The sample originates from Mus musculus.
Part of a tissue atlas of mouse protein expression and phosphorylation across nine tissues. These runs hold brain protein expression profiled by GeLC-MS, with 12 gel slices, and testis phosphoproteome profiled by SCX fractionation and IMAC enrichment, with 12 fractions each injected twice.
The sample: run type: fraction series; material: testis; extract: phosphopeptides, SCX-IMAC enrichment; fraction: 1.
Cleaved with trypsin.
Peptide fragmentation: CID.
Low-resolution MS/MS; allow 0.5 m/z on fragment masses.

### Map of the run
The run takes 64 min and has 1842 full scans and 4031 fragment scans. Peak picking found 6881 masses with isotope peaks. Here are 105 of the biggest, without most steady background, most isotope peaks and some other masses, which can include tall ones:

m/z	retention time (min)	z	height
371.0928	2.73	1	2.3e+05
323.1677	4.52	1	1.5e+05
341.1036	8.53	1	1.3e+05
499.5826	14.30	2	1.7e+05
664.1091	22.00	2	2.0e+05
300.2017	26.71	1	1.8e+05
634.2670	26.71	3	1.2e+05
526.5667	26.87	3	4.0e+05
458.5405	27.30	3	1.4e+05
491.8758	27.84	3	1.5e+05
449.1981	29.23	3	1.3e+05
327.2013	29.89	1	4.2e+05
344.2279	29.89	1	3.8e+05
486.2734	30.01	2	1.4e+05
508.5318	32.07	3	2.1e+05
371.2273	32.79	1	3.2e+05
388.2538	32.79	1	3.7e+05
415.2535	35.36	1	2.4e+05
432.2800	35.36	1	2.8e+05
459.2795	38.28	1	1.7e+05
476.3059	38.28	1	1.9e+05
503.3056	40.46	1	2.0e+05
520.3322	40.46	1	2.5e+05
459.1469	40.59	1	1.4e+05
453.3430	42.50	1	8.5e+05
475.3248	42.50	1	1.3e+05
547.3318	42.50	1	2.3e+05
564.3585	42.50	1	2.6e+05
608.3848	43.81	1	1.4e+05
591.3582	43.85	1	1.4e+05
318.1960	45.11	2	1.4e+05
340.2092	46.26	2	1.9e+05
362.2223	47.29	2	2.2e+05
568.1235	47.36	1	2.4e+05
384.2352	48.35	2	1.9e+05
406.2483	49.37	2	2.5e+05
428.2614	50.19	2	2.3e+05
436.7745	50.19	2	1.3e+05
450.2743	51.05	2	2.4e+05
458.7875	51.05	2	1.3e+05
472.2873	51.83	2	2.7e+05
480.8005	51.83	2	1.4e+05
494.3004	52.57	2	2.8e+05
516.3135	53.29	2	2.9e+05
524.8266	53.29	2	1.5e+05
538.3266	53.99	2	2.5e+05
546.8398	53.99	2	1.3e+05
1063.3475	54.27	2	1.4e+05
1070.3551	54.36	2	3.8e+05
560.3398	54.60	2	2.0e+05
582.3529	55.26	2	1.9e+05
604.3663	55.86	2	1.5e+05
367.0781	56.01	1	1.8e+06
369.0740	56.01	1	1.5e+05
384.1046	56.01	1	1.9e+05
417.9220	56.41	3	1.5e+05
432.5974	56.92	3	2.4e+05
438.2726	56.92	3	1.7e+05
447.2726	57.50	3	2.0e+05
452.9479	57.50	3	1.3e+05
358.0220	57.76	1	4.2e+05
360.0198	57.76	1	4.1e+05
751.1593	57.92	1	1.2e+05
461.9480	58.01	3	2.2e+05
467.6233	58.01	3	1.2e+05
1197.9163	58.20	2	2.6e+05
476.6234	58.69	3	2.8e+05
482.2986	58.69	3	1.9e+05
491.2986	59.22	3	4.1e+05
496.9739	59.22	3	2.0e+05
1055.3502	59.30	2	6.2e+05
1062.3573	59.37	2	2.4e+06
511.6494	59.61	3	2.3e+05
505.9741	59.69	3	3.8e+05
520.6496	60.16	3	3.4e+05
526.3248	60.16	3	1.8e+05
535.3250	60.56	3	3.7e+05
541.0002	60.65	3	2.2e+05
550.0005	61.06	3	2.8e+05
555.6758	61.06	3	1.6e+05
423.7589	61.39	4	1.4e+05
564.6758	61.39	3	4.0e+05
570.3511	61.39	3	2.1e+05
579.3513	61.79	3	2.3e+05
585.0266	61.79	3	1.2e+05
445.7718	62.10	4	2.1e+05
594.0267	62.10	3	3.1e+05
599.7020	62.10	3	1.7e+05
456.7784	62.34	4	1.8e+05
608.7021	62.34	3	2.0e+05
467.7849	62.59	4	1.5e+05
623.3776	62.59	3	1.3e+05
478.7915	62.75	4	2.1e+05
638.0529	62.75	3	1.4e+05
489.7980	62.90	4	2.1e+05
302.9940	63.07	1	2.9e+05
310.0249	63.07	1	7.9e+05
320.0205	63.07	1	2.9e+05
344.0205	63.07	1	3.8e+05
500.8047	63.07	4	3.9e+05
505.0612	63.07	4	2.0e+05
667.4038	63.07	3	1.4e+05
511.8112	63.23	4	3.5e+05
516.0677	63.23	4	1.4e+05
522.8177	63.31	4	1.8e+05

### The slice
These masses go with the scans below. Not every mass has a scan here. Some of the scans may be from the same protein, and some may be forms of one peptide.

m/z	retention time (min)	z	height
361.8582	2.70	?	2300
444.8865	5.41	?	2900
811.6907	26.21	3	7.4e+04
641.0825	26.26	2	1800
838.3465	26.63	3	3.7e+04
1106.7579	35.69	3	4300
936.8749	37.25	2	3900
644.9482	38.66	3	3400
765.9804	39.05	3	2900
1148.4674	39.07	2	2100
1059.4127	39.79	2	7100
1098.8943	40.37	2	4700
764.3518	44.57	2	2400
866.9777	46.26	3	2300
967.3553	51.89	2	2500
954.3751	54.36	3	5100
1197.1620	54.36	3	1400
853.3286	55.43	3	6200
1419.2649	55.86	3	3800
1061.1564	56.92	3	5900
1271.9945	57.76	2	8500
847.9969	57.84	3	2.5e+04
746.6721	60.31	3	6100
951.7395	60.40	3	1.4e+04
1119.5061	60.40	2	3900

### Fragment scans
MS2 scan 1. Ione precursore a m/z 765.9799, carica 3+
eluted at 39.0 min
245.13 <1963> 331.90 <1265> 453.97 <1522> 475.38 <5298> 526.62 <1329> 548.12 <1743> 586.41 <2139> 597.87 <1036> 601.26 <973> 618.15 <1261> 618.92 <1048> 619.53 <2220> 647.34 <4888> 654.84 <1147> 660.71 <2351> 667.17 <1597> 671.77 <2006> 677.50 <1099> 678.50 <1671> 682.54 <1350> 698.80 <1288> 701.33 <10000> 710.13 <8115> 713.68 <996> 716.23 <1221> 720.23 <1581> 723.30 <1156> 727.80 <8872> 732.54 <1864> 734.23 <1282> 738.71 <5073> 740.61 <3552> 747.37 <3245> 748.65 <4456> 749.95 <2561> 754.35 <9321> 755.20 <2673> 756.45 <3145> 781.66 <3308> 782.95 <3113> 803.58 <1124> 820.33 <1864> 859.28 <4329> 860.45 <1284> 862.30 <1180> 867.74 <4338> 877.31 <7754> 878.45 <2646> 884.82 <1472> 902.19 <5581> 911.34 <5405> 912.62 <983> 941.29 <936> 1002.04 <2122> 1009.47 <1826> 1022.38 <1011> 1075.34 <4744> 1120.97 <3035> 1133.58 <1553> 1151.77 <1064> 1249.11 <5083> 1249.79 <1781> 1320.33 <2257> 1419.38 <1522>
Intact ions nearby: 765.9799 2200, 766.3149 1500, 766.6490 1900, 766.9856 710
What each peak is: y4 = 475.38 | y8 = 820.33 | y9 = 877.31 | b10 = 1249.11 | b11 = 1320.33 | b11^2 = 660.71 | b12 = 1419.38 | b12^2 = 710.13 | b13^2 = 738.71 | b16^2 = 867.74 | b17^2 = 911.34 | b20^2 = 1075.34 | y6-H2O = 601.26 | b9-H3PO4 = 1022.38 | b12-H2O^2 = 701.33 | b17-H3PO4^2 = 862.30 | b17-H2O^2 = 902.19 | y7-NH3 or y15-H3PO4^2 = 716.23 | y9 iso1 = 878.45
Suggested sequence: LLEDS[+79.9663]ES[+79.9663]GEEAVGSNGSSLQK
Match confidence: 90%
Protein: Pre-mRNA-splicing factor ATP-dependent RNA helicase DHX16 (Dhx16, Q921Y1)

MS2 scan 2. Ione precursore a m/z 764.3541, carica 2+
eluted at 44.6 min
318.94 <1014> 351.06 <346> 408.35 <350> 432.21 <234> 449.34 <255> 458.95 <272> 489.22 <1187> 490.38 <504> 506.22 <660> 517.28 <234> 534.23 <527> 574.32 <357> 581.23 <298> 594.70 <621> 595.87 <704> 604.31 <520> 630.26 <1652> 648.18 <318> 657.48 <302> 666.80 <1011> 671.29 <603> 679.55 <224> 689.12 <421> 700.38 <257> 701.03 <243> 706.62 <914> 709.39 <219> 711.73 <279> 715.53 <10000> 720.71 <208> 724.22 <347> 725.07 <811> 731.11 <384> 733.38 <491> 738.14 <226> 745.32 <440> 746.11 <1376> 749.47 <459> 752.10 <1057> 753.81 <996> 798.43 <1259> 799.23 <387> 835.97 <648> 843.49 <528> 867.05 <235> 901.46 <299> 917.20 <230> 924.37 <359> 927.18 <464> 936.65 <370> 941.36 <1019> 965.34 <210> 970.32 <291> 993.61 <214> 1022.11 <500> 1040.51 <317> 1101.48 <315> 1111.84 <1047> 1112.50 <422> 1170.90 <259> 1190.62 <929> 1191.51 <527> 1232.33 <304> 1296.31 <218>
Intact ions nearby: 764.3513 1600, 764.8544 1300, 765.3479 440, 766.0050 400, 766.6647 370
What each peak is: y3 = 318.94 | y4 = 432.21 | y5 = 489.22 | y8 = 798.43 | y9 = 965.34 | y12 = 1190.62 | b5 = 506.22 | y10-H3PO4 = 924.37 | y13-H3PO4^2 = 630.26 | b5-H3PO4 = 408.35 | b10-H3PO4 = 941.36 | prec-H3PO4^2 = 715.53 | y5 iso1 = 490.38
Suggested sequence: LGS[+79.9663]PAGS[+79.9663]PVLGISGR
Match confidence: 90%
Protein: Diacylglycerol kinase theta (Dgkq, Q6P5E8)

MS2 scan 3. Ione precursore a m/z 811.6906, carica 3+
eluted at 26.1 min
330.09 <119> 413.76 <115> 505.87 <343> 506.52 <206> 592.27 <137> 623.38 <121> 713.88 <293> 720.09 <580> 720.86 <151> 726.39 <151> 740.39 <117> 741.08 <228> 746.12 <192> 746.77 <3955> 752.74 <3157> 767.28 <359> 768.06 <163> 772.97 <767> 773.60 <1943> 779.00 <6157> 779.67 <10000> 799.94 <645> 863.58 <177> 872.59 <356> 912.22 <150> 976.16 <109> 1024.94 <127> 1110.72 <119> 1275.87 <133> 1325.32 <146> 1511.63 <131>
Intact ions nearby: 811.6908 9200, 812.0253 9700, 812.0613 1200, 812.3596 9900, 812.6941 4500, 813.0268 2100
What each peak is: y13^2 = 799.94 | y19^3 = 741.08 | prec-H3PO4^3 = 779.00
Suggested sequence: RGASAS[+79.9663]PQGRQS[+79.9663]PS[+79.9663]PSTRPIR
Match confidence: 35%
Could also be: RGAS[+79.9663]ASPQGRQS[+79.9663]PS[+79.9663]PSTRPIR (confidence 15%); RGAS[+79.9663]AS[+79.9663]PQGRQSPS[+79.9663]PSTRPIR (confidence 15%); RGAS[+79.9663]AS[+79.9663]PQGRQS[+79.9663]PSPSTRPIR (confidence 15%); anything else (confidence 20%)
The fragments leave the site open.
Protein: Serine/arginine repetitive matrix protein 1 (Srrm1, Q52KI8), if the peptide is right

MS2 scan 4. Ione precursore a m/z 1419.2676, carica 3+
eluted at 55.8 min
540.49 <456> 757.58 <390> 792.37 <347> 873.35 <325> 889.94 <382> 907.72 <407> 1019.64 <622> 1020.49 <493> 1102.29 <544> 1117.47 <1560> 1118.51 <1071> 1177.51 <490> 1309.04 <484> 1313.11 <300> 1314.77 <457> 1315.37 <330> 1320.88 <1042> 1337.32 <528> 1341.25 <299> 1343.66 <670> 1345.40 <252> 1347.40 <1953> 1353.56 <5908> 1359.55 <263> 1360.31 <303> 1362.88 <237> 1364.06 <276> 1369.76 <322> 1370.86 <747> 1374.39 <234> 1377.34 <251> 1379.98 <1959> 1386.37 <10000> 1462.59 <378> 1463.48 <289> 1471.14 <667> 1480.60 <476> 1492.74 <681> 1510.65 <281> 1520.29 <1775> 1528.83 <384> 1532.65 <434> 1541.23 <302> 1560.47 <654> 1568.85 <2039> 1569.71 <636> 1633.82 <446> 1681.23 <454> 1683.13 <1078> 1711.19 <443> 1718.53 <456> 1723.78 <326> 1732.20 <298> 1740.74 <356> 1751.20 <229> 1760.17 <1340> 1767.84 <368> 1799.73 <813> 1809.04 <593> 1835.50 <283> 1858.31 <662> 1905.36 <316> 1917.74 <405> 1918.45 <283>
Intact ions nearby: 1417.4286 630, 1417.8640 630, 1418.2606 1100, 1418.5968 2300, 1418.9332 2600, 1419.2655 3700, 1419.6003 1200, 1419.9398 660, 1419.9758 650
What each peak is: no assignments
Suggested sequence: unknown

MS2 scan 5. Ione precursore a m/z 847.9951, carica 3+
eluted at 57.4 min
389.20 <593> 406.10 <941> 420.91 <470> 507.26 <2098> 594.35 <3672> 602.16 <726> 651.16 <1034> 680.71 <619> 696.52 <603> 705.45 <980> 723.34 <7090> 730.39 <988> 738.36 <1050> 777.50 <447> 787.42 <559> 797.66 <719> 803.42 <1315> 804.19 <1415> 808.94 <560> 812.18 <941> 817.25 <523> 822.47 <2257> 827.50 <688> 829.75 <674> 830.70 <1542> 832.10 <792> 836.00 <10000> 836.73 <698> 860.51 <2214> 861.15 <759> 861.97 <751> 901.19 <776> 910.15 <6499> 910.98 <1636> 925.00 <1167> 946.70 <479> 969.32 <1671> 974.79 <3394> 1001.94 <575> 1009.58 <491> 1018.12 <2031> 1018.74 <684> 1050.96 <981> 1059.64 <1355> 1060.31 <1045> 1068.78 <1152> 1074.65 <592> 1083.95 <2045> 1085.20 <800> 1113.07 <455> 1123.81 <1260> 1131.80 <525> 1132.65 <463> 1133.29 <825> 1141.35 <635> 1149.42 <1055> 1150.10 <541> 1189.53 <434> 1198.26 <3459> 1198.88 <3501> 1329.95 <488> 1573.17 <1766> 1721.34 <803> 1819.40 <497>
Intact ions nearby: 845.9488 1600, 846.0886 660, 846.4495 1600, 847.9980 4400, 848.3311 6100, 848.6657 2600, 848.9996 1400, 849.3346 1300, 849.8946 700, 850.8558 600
What each peak is: y3 = 406.10 | y4 = 507.26 | y5 = 594.35 | y6 = 723.34 | y7 = 822.47 | y13^2 = 829.75 | b5 = 602.16 | b12^2 = 787.42 | b14^2 = 910.15 | b15^2 = 974.79 | b17^2 = 1068.78 | b18^2 = 1133.29 | b19^2 = 1198.88 | y3-NH3 = 389.20 | y6-H2O = 705.45 | b12-H3PO4^2 = 738.36 | b13-H3PO4^2 = 812.18 | b16-H2O^2 = 1009.58 | b18-H3PO4^2 = 1083.95 | b18-H2O^2 = 1123.81 | b19-H2O^2 = 1189.53 | y8 or b16-H3PO4^2 = 969.32 | b17-H2O^2 or b17-NH3^2 = 1060.31
Suggested sequence: VQLNFS[+79.9663]DS[+79.9663]DYEDFVESTQMK
Match confidence: 60%
Could also be: VQLNFS[+79.9663]DSDY[+79.9663]EDFVESTQMK (confidence 25%); VQLNFSDS[+79.9663]DY[+79.9663]EDFVESTQMK (confidence 10%)
The fragments leave the site open.
Protein: Predicted gene, 61610 (Gm61610, A0ABA7IXF1)

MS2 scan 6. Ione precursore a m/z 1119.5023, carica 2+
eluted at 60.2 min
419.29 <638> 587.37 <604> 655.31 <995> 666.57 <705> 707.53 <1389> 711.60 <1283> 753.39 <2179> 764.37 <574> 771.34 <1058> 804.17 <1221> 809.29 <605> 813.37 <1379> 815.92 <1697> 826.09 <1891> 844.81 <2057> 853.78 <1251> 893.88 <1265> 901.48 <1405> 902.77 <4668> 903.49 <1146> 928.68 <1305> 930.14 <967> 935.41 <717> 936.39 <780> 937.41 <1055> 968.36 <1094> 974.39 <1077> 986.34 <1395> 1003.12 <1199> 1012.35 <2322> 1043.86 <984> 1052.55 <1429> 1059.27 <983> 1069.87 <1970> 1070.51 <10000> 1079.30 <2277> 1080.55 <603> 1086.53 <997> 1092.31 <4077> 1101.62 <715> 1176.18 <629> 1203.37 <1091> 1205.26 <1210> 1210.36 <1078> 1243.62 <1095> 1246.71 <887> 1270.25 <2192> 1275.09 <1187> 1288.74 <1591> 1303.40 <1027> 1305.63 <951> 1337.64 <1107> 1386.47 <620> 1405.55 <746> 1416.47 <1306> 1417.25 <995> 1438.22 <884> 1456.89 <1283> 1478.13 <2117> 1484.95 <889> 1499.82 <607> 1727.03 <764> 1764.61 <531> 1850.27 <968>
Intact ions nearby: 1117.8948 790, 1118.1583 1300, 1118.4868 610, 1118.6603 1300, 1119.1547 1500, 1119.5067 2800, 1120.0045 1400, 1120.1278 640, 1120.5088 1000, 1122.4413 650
What each peak is: y3 = 419.29 | y9 = 1079.30 | y11 = 1303.40 | y12 = 1416.47 | y14^2 = 826.09 | y16^2 = 902.77 | b10 = 935.41 | y6-H2O = 764.37 | y7-H3PO4 = 771.34 | y11-H3PO4 = 1205.26 | y13-H3PO4 = 1405.55 | b9-H2O = 804.17 | b11-H2O = 974.39 | prec-H3PO4^2 = 1070.51
Suggested sequence: TFGGAPGFSLGS[+79.9663]PLSS[+79.9663]PVFPR
Match confidence: 85%
Could also be: TFGGAPGFSLGS[+79.9663]PLS[+79.9663]SPVFPR (confidence 10%); TFGGAPGFSLGSPLS[+79.9663]S[+79.9663]PVFPR (confidence 5%)
The fragments leave the site open.
Protein: Desmin (Des, P31001)

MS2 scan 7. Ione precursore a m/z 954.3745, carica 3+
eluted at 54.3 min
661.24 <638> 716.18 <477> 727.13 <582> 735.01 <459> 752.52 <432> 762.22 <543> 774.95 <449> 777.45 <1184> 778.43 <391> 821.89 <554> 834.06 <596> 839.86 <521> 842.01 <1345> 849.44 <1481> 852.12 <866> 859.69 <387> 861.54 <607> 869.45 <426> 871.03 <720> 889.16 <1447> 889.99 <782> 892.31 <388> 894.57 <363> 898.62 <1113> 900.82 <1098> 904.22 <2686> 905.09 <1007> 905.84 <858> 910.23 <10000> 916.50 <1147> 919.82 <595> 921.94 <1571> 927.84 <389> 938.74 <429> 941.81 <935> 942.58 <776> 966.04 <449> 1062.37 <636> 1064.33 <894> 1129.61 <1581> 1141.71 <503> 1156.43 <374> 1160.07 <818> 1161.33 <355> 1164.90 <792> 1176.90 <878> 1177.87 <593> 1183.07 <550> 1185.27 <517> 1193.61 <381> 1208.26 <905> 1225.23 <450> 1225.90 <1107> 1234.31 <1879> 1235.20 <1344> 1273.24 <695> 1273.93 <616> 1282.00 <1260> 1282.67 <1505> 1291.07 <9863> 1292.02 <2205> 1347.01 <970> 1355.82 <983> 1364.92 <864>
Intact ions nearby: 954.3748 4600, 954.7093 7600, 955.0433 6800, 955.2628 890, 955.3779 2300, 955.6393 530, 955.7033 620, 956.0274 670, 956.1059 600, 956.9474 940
What each peak is: y12^2 = 777.45 | y13^2 = 842.01 | y14^2 = 898.62 | y15^2 = 941.81 | y20^2 = 1208.26 | b15^2 = 839.86 | b20^2 = 1176.90 | b21^2 = 1234.31 | b22^2 = 1291.07 | b23^2 = 1364.92 | y14-H3PO4^2 = 849.44 | b22-H2O^2 = 1282.00 | y17^2 or b18^2 = 1064.33 | prec-H3PO4^3 = 921.94
Suggested sequence: EESTSAENMSLETLRNS[+79.9663]S[+79.9663]PEDLFD
Match confidence: 75%
Could also be: anything else (confidence 25%)
Protein: DNA repair protein XRCC4 (Xrcc4, Q924T3), if the peptide is right

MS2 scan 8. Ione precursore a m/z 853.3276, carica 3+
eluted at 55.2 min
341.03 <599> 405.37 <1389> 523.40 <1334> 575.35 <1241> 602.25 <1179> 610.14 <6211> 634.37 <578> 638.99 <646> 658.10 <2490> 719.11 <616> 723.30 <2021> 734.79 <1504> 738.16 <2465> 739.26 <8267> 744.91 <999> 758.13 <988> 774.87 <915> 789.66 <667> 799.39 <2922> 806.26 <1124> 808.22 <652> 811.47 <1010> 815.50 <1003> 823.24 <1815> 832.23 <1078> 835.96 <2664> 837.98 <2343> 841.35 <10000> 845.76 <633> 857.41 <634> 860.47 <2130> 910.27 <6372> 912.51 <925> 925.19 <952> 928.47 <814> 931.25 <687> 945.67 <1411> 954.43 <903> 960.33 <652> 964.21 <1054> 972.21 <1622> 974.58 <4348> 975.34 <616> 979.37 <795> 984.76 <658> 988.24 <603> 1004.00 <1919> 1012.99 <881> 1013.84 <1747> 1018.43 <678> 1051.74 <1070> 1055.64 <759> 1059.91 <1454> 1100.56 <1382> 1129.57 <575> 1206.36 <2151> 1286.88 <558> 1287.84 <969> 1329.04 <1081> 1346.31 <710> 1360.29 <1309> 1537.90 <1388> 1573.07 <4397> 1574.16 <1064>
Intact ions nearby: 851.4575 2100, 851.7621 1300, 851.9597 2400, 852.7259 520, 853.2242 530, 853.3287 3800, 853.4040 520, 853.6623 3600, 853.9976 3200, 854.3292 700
What each peak is: y4 = 523.40 | y5 = 610.14 | y6 = 739.26 | y13^2 = 837.98 | b3 = 341.03 | b5 = 602.25 | b14^2 = 910.27 | b15^2 = 974.58 | b16^2 = 1018.43 | b19^2 = 1206.36 | b12-H3PO4^2 = 738.16 | b17-H2O^2 = 1059.91 | y9 or y17-H2O^2 = 1100.56
Suggested sequence: VQLNFS[+79.9663]DS[+79.9663]DYEDFVESTQM[+15.9949]K
Match confidence: 55%
Could also be: VQLNFS[+79.9663]DSDY[+79.9663]EDFVESTQM[+15.9949]K (confidence 35%); VQLNFSDS[+79.9663]DY[+79.9663]EDFVESTQM[+15.9949]K (confidence 10%)
The fragments leave the site open.
Protein: Predicted gene, 61610 (Gm61610, A0ABA7IXF1)

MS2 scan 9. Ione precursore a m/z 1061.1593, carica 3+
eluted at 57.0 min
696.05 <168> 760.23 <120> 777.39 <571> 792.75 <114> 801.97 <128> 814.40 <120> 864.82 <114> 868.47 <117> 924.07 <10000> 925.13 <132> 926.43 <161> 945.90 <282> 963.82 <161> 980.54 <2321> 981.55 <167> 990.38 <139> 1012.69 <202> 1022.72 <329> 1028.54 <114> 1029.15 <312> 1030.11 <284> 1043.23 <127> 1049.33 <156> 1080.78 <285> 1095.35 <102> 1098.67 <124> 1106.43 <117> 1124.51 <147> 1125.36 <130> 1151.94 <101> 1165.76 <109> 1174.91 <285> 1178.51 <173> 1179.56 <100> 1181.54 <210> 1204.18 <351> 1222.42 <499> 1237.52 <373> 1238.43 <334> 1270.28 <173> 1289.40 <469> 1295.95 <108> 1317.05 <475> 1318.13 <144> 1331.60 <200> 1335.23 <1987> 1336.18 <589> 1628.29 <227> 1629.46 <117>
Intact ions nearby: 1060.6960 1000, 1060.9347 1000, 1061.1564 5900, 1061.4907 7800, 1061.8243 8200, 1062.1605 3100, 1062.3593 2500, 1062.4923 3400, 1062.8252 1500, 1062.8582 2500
What each peak is: y15^2 = 924.07 | y16^2 = 980.54 | y18^2 = 1080.78 | b11 = 1222.42 | b12 = 1335.23 | b12-H3PO4 = 1237.52 | b12-H3PO4 iso1 = 1238.43 | b12 iso1 = 1336.18
Suggested sequence: SVS[+79.9663]VTSITS[+79.9663]TVLPPVYNQQNEDTC[+57.0215]IIR
Match confidence: 20%
Could also be: S[+79.9663]VSVTSITS[+79.9663]TVLPPVYNQQNEDTC[+57.0215]IIR (confidence 15%); SVSVTS[+79.9663]ITS[+79.9663]TVLPPVYNQQNEDTC[+57.0215]IIR (confidence 15%); SVSVT[+79.9663]SITS[+79.9663]TVLPPVYNQQNEDTC[+57.0215]IIR (confidence 5%); anything else (confidence 45%)
The fragments leave the site open.
Protein: Ral guanine nucleotide dissociation stimulator-like 1 (Rgl1, Q60695), if the peptide is right

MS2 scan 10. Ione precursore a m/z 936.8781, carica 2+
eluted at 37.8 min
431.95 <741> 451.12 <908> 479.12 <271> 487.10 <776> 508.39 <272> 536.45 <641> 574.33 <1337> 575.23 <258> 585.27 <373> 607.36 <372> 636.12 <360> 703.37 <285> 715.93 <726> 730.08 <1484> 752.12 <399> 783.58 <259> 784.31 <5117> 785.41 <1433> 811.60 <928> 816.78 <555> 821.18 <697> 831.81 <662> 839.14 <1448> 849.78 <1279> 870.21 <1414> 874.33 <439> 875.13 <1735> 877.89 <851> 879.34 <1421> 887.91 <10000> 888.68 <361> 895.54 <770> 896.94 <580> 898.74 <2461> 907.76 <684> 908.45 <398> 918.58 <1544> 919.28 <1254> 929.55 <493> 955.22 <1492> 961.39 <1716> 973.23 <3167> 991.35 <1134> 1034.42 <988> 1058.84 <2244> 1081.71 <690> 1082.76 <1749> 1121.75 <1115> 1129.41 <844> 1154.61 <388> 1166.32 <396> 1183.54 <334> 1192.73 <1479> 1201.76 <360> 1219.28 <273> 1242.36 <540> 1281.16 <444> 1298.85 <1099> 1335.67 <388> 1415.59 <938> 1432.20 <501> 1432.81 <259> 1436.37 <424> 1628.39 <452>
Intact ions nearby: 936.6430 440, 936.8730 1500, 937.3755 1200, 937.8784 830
What each peak is: y6 = 574.33 | y8 = 784.31 | y10 = 1034.42 | y11 = 1121.75 | y16^2 = 849.78 | b6 = 585.27 | b7 = 752.12 | b8 = 839.14 | y9-H2O = 929.55 | y14-NH3 = 1415.59 | b8-H2O = 821.18 | b10-H3PO4 = 991.35 | prec-H3PO4^2 = 887.91 | y6 iso1 = 575.23 | y8 iso1 = 785.41
Suggested sequence: SSS[+79.9663]VGSS[+79.9663]SSYPISSAGPR
Match confidence: 15%
Could also be: S[+79.9663]SSVGSS[+79.9663]SSYPISSAGPR (confidence 15%); SSS[+79.9663]VGS[+79.9663]SSSYPISSAGPR (confidence 10%); SS[+79.9663]SVGSS[+79.9663]SSYPISSAGPR (confidence 10%); anything else (confidence 50%)
The fragments leave the site open.
Protein: Plectin (Plec, Q9QXS1), if the peptide is right

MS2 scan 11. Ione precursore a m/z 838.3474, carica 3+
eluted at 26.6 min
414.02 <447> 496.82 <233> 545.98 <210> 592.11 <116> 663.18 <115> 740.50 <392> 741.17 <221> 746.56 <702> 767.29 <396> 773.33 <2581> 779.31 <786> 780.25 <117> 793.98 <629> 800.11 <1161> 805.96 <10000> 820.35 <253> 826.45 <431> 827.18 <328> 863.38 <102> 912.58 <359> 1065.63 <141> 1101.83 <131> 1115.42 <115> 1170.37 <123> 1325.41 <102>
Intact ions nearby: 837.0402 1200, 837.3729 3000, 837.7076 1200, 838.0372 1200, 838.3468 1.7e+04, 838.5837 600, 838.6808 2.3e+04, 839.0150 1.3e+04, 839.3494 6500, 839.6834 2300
What each peak is: y7 = 826.45 | y9^2 = 545.98 | y13^2 = 800.11 | y15^2 = 912.58 | y19^3 = 767.29 | y9-H3PO4^2 = 496.82 | b12-H3PO4 = 1325.41 | prec-H3PO4^3 = 805.96
Suggested sequence: RGAS[+79.9663]AS[+79.9663]PQGRQS[+79.9663]PS[+79.9663]PSTRPIR
Match confidence: 80%
Could also be: anything else (confidence 20%)
Protein: Serine/arginine repetitive matrix protein 1 (Srrm1, Q52KI8), if the peptide is right

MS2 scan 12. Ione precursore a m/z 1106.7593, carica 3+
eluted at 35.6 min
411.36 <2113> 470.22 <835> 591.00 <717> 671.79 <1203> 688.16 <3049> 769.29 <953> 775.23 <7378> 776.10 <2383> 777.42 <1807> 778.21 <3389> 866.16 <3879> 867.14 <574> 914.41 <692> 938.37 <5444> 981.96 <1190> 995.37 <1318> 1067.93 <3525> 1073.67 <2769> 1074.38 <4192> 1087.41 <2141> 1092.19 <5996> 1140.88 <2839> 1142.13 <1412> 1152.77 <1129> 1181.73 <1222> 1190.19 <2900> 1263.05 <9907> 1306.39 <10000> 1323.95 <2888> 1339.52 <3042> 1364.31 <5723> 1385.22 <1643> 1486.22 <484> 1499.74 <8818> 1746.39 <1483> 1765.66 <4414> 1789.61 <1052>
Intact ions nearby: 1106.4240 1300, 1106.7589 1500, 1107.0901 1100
What each peak is: y6 = 591.00 | y7 = 688.16 | y8 = 775.23 | y9 = 938.37 | y9^2 = 470.22 | y15^2 = 777.42 | b7 = 866.16 | b8 = 995.37 | b19^2 = 1140.88 | b20^2 = 1190.19 | b23^2 = 1364.31 | b26^2 = 1499.74 | y21-H2O^2 = 1152.77 | y24-H2O^2 = 1339.52 | b14-H2O = 1746.39 | b19-H3PO4^2 = 1092.19 | b21-H2O^2 = 1263.05 | b22-H2O^2 = 1306.39 | b13-H3PO4^2 or y15-NH3^2 = 769.29 | b20-H2O^2 or b20-NH3^2 = 1181.73 | prec-H3PO4^3 = 1073.67 | y8 iso1 = 776.10 | b7 iso1 = 867.14
Suggested sequence: NNPES[+79.9663]DEET[+79.9663]NTDEETEQSAVYSPSANTAK isolated at M+1
Match confidence: 35%
Could also be: NNPES[+79.9663]DEETNT[+79.9663]DEETEQSAVYSPSANTAK isolated at M+1 (confidence 25%); NNPES[+79.9663]DEETNTDEETEQS[+79.9663]AVYSPSANTAK isolated at M+1 (confidence 10%); NNPESDEET[+79.9663]NT[+79.9663]DEETEQSAVYSPSANTAK isolated at M+1 (confidence 5%); anything else (confidence 25%)
The fragments leave the site open.
Protein: Serine/threonine-protein kinase 33 (Stk33, Q924X7), if the peptide is right

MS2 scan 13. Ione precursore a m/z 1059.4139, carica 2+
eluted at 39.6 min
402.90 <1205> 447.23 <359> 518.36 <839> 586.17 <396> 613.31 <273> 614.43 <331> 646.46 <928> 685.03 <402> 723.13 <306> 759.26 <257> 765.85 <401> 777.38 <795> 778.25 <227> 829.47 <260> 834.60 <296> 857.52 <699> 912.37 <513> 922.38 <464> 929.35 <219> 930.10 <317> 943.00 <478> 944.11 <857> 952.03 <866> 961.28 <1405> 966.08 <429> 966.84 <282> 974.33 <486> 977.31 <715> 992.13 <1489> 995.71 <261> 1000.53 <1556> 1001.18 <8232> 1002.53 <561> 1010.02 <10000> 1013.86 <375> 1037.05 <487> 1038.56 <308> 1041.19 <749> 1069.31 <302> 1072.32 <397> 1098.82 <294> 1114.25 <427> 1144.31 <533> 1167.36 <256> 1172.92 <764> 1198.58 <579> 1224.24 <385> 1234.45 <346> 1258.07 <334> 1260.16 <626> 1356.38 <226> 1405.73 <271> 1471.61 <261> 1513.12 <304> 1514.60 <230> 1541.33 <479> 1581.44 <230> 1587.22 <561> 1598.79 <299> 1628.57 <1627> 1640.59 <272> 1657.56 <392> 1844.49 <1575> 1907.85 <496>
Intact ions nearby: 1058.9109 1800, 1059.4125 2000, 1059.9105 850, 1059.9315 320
What each peak is: y3 = 402.90 | y4 = 518.36 | y6 = 777.38 | y8 = 1001.18 | y9 = 1072.32 | y14 = 1657.56 | y16^2 = 929.35 | b9 = 944.11 | b14 = 1471.61 | y9-H3PO4 = 974.33 | y14-NH3 = 1640.59 | b15-H2O = 1581.44 | b18-H3PO4 = 1844.49 | y5 or y12-H3PO4^2 = 646.46 | prec-H3PO4^2 = 1010.02 | y6 iso1 = 778.25
Suggested sequence: SATLSS[+79.9663]TESTAS[+79.9663]GMQDEVR isolated at M+1
Match confidence: 55%
Could also be: SATLSST[+79.9663]ESTAS[+79.9663]GMQDEVR isolated at M+1 (confidence 20%); SATLSS[+79.9663]TEST[+79.9663]ASGMQDEVR isolated at M+1 (confidence 5%); SATLS[+79.9663]STESTAS[+79.9663]GMQDEVR isolated at M+1 (confidence 5%); anything else (confidence 15%)
The fragments leave the site open.
Protein: A-kinase anchor protein 12 (Akap12, Q9WTQ5)

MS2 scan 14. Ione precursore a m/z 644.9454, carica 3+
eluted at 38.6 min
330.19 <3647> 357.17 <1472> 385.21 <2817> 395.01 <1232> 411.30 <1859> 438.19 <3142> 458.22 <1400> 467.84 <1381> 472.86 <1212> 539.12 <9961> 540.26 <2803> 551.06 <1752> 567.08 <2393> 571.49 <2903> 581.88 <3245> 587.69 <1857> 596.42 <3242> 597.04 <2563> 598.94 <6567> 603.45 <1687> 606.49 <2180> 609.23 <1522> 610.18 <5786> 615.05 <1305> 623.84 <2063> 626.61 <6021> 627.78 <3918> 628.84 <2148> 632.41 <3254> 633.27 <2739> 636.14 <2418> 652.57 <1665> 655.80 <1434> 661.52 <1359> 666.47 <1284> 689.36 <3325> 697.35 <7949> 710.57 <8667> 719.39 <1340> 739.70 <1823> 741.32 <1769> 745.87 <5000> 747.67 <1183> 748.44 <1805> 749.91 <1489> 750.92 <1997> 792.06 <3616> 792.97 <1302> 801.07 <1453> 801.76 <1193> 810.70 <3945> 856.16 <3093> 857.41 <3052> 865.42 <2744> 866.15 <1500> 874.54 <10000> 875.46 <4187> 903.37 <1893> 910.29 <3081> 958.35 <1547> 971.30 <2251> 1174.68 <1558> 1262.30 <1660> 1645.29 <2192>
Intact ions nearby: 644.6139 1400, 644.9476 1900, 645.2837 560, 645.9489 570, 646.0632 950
What each peak is: y3 = 438.19 | y4 = 539.12 | y5 = 610.18 | y6 = 741.32 | y7 = 856.16 | y8 = 971.30 | y11^2 = 710.57 | y12^2 = 745.87 | y14^2 = 874.54 | y15^2 = 910.29 | b10^2 = 596.42 | b11^2 = 661.52 | b12^2 = 697.35 | b13^2 = 747.67 | y14-H2O^2 = 865.42 | b10-NH3^2 or b10-H2O^2 = 587.69 | y4 iso1 = 540.26
Suggested sequence: LAEQAERYDDMATC[+57.0215]MK isolated at M+1
Match confidence: 80%
Could also be: LAEQ[+0.9840]AERYDDMATC[+57.0215]MK (confidence 5%)
Either deamidation, or the instrument picked a heavier isotope.
Protein: 14-3-3 protein theta (Ywhaq, P68254)

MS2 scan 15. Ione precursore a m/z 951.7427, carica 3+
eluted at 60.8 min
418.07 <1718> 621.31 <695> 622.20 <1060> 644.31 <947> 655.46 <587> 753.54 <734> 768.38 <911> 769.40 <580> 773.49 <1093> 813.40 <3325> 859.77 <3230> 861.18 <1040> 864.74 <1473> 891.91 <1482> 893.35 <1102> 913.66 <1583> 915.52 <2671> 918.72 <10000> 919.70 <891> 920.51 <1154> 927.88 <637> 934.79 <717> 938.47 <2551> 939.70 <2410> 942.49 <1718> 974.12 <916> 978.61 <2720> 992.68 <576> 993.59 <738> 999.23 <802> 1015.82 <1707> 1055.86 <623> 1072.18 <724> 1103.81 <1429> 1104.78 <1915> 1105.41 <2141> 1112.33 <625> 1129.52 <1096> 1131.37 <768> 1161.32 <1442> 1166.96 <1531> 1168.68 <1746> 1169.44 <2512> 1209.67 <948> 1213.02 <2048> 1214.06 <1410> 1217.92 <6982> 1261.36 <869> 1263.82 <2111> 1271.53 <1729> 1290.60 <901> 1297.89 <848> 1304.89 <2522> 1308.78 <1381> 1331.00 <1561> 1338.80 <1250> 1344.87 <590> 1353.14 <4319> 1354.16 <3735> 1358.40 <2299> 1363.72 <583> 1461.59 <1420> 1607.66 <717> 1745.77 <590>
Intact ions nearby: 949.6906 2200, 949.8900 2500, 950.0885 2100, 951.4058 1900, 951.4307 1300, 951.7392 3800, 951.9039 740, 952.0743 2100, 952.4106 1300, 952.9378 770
What each peak is: y4 = 418.07 | y6 = 644.31 | y7 = 773.49 | y10 = 1129.52 | b19^2 = 1104.78 | b21^2 = 1217.92 | b22^2 = 1261.36 | b24^2 = 1353.14 | b15-H3PO4^2 = 813.40 | b19-H3PO4^2 = 1055.86 | b24-H3PO4^2 = 1304.89 | prec-H3PO4^3 = 918.72
Suggested sequence: VVIDSDTEDS[+79.9663]GS[+79.9663]DENLDQELLSLAK isolated at M+1
Match confidence: 40%
Could also be: VVIDS[+79.9663]DT[+79.9663]EDSGSDENLDQELLSLAK isolated at M+1 (confidence 15%); VVIDS[+79.9663]DTEDS[+79.9663]GSDENLDQELLSLAK isolated at M+1 (confidence 15%); VVIDS[+79.9663]DTEDSGS[+79.9663]DENLDQELLSLAK isolated at M+1 (confidence 10%); anything else (confidence 20%)
The fragments leave the site open.
Protein: RNA polymerase-associated protein RTF1 homolog (Rtf1, A2AQ19)

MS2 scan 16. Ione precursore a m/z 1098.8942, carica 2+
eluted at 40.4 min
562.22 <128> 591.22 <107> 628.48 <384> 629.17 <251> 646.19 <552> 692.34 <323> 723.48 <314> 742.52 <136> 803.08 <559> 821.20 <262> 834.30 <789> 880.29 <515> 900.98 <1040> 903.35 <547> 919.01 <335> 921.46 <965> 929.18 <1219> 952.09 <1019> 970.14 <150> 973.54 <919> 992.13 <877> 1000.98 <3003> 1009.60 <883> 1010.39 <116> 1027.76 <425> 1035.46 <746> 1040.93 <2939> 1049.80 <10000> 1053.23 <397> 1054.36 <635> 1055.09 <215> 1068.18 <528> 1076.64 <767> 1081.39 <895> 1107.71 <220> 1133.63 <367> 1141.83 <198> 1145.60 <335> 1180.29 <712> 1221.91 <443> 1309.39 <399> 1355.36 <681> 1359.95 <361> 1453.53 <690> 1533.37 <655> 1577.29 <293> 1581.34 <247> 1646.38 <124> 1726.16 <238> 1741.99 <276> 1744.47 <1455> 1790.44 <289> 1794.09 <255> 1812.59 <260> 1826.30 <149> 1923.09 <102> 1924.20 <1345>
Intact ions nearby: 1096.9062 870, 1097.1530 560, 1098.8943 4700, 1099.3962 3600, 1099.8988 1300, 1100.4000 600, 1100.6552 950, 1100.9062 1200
What each peak is: y5 = 646.19 | y7 = 834.30 | y8 = 921.46 | y9 = 992.13 | y11 = 1180.29 | y12 = 1309.39 | y15 = 1744.47 | y16^2 = 929.18 | y5-NH3 = 629.17 | y8-H2O = 903.35 | y15-H3PO4 = 1646.38 | y16-H3PO4^2 = 880.29 | b8-H3PO4 = 919.01 | b14-H3PO4 = 1453.53 | b14-H2O = 1533.37 | b15-H3PO4 = 1581.34 | prec-H3PO4^2 = 1049.80
Suggested sequence: S[+79.9663]ATLS[+79.9663]S[+79.9663]TESTASGMQDEVR
Match confidence: 45%
Could also be: S[+79.9663]ATLS[+79.9663]ST[+79.9663]ESTASGMQDEVR (confidence 15%); SAT[+79.9663]LS[+79.9663]S[+79.9663]TESTASGMQDEVR (confidence 10%); S[+79.9663]ATLSS[+79.9663]T[+79.9663]ESTASGMQDEVR (confidence 5%); anything else (confidence 25%)
The fragments leave the site open.
Protein: A-kinase anchor protein 12 (Akap12, Q9WTQ5), if the peptide is right

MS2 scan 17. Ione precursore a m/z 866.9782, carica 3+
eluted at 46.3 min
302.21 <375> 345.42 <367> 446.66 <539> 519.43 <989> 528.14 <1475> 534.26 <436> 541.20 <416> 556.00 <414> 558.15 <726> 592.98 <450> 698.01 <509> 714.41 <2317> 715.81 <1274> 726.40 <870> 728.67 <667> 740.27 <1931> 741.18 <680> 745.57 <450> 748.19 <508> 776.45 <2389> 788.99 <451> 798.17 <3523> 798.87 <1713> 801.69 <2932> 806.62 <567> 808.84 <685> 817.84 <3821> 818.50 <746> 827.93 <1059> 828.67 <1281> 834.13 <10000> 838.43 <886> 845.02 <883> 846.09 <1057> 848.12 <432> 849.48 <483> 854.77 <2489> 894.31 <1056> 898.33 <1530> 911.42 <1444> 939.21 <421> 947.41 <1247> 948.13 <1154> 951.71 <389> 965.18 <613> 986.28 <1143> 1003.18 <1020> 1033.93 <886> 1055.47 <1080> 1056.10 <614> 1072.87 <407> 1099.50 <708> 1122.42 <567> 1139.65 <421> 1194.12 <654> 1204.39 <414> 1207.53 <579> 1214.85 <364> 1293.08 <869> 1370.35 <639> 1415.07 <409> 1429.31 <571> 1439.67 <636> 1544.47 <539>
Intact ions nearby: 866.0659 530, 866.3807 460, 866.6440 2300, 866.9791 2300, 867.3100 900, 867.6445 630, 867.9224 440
What each peak is: y7 = 1055.47 | y7^2 = 528.14 | y8^2 = 592.98 | y11^2 = 798.17 | y12^2 = 854.77 | y14^2 = 947.41 | b7 = 776.45 | y12-H2O^2 = 846.09 | y14-H3PO4^2 = 898.33 | b14-H2O^2 = 845.02 | prec-H3PO4^3 = 834.13
Suggested sequence: EMDESLANLS[+79.9663]EDEYYS[+79.9663]EEER isolated at M+1
Match confidence: 75%
Could also be: EMDESLANLS[+79.9663]EDEYY[+79.9663]SEEER isolated at M+1 (confidence 10%); EMDESLANLS[+79.9663]EDEY[+79.9663]YSEEER isolated at M+1 (confidence 5%)
The fragments leave the site open.
Protein: Lysine-specific histone demethylase 1A (Kdm1a, Q6ZQ88)

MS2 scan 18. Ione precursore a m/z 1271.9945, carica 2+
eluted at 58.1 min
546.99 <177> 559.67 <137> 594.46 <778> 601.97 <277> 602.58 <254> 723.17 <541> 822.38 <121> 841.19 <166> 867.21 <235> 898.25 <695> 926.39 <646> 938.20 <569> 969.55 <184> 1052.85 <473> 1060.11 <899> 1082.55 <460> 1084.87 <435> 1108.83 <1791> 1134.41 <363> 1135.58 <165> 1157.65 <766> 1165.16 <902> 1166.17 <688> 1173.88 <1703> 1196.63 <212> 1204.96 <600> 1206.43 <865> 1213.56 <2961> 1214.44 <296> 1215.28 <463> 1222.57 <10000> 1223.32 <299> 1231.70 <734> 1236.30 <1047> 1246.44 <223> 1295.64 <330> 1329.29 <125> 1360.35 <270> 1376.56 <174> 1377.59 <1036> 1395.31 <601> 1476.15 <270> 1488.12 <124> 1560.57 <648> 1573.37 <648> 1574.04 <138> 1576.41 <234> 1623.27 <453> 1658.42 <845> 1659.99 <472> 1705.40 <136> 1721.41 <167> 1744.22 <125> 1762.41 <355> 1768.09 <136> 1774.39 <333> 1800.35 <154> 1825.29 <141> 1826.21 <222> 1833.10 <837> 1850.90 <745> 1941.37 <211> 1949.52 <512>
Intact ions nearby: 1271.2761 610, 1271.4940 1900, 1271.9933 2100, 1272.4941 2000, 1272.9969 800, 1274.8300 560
What each peak is: y6 = 723.17 | y10 = 1213.56 | y13 = 1658.42 | b10 = 1329.29 | b12 = 1573.37 | y13-H3PO4 = 1560.57 | y18-H3PO4^2 = 1108.83 | b7-NH3 = 867.21 | b11-H3PO4 = 1360.35 | b14-H3PO4 = 1721.41 | prec-H3PO4^2 = 1222.57 | y10 iso1 = 1214.44
Suggested sequence: VQLNFS[+79.9663]DS[+79.9663]DYEDFVESTQMK isolated at M+1
Match confidence: 98%
Protein: Predicted gene, 61610 (Gm61610, A0ABA7IXF1)

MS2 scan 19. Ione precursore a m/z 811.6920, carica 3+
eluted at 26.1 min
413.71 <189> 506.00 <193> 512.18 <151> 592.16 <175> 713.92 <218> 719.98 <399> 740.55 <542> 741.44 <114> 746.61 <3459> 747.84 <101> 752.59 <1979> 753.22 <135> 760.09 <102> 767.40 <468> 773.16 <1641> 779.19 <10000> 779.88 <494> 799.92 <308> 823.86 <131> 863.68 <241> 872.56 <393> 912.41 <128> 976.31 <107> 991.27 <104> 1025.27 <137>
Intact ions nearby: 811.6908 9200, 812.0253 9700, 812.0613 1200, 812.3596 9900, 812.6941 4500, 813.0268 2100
What each peak is: y13^2 = 799.92 | y15-H3PO4^2 = 863.68 | prec-H3PO4^3 = 779.19
Suggested sequence: RGASAS[+79.9663]PQGRQS[+79.9663]PS[+79.9663]PSTRPIR
Match confidence: 30%
Could also be: RGAS[+79.9663]AS[+79.9663]PQGRQS[+79.9663]PSPSTRPIR (confidence 20%); RGAS[+79.9663]ASPQGRQS[+79.9663]PS[+79.9663]PSTRPIR (confidence 15%); RGAS[+79.9663]AS[+79.9663]PQGRQSPS[+79.9663]PSTRPIR (confidence 10%); anything else (confidence 25%)
The fragments leave the site open.
Protein: Serine/arginine repetitive matrix protein 1 (Srrm1, Q52KI8), if the peptide is right

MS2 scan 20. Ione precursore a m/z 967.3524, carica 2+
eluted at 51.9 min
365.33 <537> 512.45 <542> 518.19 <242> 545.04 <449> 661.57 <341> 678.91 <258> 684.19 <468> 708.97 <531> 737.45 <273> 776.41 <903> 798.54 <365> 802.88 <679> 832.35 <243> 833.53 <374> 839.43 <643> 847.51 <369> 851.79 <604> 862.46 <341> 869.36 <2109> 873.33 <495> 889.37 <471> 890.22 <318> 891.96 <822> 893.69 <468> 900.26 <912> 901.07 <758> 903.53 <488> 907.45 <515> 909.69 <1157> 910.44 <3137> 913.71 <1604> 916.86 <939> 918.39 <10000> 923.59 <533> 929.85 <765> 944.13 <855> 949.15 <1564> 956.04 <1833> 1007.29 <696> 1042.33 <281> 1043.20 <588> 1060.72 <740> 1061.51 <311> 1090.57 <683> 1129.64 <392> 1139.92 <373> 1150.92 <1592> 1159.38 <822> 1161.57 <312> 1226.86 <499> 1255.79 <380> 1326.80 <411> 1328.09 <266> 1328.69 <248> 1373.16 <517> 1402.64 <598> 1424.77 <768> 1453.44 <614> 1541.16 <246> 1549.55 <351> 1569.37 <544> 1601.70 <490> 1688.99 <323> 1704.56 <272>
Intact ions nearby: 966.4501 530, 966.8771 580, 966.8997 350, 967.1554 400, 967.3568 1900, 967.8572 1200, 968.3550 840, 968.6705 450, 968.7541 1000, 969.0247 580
What each peak is: y3 = 365.33 | y6 = 776.41 | y7 = 847.51 | y11 = 1402.64 | b13 = 1569.37 | y8-H3PO4 = 862.46 | y14-H3PO4^2 = 832.35 | b8-H2O = 956.04 | prec-H3PO4^2 = 918.39
Suggested sequence: ATDEDM[+15.9949]QS[+79.9663]LAS[+79.9663]LMSMK
Match confidence: 70%
Could also be: ATDEDM[+15.9949]QS[+79.9663]LASLMS[+79.9663]MK (confidence 15%); AT[+79.9663]DEDM[+15.9949]QSLAS[+79.9663]LMSMK (confidence 5%); anything else (confidence 10%)
The fragments leave the site open.
Protein: EH domain-binding protein 1 (Ehbp1, Q69ZW3)

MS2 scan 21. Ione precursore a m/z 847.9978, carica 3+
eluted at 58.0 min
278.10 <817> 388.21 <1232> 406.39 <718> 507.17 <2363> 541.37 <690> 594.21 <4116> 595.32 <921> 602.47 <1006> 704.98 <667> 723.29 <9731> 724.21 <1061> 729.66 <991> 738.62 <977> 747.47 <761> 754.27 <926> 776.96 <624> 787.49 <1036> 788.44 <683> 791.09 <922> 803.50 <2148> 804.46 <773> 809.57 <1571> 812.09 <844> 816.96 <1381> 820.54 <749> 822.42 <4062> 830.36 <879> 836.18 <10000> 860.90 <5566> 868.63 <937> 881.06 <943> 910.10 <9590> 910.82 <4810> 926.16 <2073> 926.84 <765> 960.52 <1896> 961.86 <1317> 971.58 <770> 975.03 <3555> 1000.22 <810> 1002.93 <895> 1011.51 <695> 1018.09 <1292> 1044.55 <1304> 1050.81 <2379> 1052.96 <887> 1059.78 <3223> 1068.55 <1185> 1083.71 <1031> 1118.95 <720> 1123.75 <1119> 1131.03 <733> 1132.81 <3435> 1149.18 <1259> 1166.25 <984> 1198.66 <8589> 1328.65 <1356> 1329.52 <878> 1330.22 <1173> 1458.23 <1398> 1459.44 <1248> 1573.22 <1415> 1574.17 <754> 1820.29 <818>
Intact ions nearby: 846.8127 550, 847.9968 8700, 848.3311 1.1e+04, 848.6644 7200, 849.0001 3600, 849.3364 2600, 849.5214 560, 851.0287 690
What each peak is: y2 = 278.10 | y4 = 507.17 | y5 = 594.21 | y6 = 723.29 | y7 = 822.42 | y16^2 = 1044.55 | b5 = 602.47 | b9 = 1166.25 | b11 = 1458.23 | b11^2 = 729.66 | b12 = 1573.22 | b12^2 = 787.49 | b13^2 = 860.90 | b14^2 = 910.10 | b15^2 = 975.03 | b18^2 = 1132.81 | b19^2 = 1198.66 | y3-H2O = 388.21 | y15-H2O^2 = 961.86 | b12-H3PO4^2 = 738.62 | b13-H3PO4^2 = 812.09 | b15-H3PO4^2 = 926.16 | b17-H2O^2 = 1059.78 | b18-H3PO4^2 = 1083.71 | b18-H2O^2 = 1123.75 | y5 iso1 = 595.32 | y6 iso1 = 724.21 | b12 iso1 = 1574.17
Suggested sequence: VQLNFS[+79.9663]DS[+79.9663]DYEDFVESTQMK
Match confidence: 75%
Could also be: VQLNFSDS[+79.9663]DY[+79.9663]EDFVESTQMK (confidence 15%); VQLNFS[+79.9663]DSDY[+79.9663]EDFVESTQMK (confidence 10%)
The fragments leave the site open.
Protein: Predicted gene, 61610 (Gm61610, A0ABA7IXF1)

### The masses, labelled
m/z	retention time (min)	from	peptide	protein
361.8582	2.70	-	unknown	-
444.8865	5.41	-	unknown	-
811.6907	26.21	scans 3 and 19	RGASAS[+79.9663]PQGRQS[+79.9663]PS[+79.9663]PSTRPIR (only a guess)	Srrm1, if the peptide is right
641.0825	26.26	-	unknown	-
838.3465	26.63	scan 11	RGAS[+79.9663]AS[+79.9663]PQGRQS[+79.9663]PS[+79.9663]PSTRPIR (uncertain)	Srrm1, if the peptide is right
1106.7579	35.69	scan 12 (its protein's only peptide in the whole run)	NNPES[+79.9663]DEET[+79.9663]NTDEETEQSAVYSPSANTAK isolated at M+1 (only a guess)	Stk33, if the peptide is right (rests on one peptide)
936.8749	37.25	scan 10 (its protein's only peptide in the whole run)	SSS[+79.9663]VGSS[+79.9663]SSYPISSAGPR (only a guess)	Plec, if the peptide is right (rests on one peptide)
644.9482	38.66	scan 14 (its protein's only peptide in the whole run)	LAEQAERYDDMATC[+57.0215]MK isolated at M+1 (uncertain)	Ywhaq (rests on one peptide)
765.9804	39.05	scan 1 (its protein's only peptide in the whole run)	LLEDS[+79.9663]ES[+79.9663]GEEAVGSNGSSLQK	Dhx16 (rests on one peptide)
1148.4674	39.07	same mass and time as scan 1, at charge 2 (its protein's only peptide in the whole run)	LLEDS[+79.9663]ES[+79.9663]GEEAVGSNGSSLQK	Dhx16 (rests on one peptide)
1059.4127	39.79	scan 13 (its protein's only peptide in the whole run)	SATLSS[+79.9663]TESTAS[+79.9663]GMQDEVR isolated at M+1 (site uncertain)	Akap12 (rests on one peptide)
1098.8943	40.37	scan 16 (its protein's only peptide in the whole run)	S[+79.9663]ATLS[+79.9663]S[+79.9663]TESTASGMQDEVR (only a guess)	Akap12, if the peptide is right (rests on one peptide)
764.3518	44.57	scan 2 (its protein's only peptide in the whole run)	LGS[+79.9663]PAGS[+79.9663]PVLGISGR	Dgkq (rests on one peptide)
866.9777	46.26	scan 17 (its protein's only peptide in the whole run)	EMDESLANLS[+79.9663]EDEYYS[+79.9663]EEER isolated at M+1 (site uncertain)	Kdm1a (rests on one peptide)
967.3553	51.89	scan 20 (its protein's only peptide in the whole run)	ATDEDM[+15.9949]QS[+79.9663]LAS[+79.9663]LMSMK (site uncertain)	Ehbp1 (rests on one peptide)
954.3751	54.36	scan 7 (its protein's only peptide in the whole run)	EESTSAENMSLETLRNS[+79.9663]S[+79.9663]PEDLFD (uncertain)	Xrcc4, if the peptide is right (rests on one peptide)
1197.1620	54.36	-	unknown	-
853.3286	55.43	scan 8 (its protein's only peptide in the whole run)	VQLNFS[+79.9663]DS[+79.9663]DYEDFVESTQM[+15.9949]K (site uncertain)	Predicted gene, 61610 (A0ABA7IXF1) (rests on one peptide)
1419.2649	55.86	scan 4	unknown	-
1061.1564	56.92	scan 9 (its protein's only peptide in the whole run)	SVS[+79.9663]VTSITS[+79.9663]TVLPPVYNQQNEDTC[+57.0215]IIR (only a guess)	Rgl1, if the peptide is right (rests on one peptide)
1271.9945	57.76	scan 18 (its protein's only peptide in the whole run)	VQLNFS[+79.9663]DS[+79.9663]DYEDFVESTQMK isolated at M+1	Predicted gene, 61610 (A0ABA7IXF1) (rests on one peptide)
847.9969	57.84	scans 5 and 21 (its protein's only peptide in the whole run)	VQLNFS[+79.9663]DS[+79.9663]DYEDFVESTQMK (site uncertain)	Predicted gene, 61610 (A0ABA7IXF1) (rests on one peptide)
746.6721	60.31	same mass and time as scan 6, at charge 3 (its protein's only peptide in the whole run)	TFGGAPGFSLGS[+79.9663]PLSS[+79.9663]PVFPR (site uncertain)	Des (rests on one peptide)
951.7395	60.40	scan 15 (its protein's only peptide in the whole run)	VVIDSDTEDS[+79.9663]GS[+79.9663]DENLDQELLSLAK isolated at M+1 (site uncertain)	Rtf1 (rests on one peptide)
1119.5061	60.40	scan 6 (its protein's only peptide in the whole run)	TFGGAPGFSLGS[+79.9663]PLSS[+79.9663]PVFPR (site uncertain)	Des (rests on one peptide)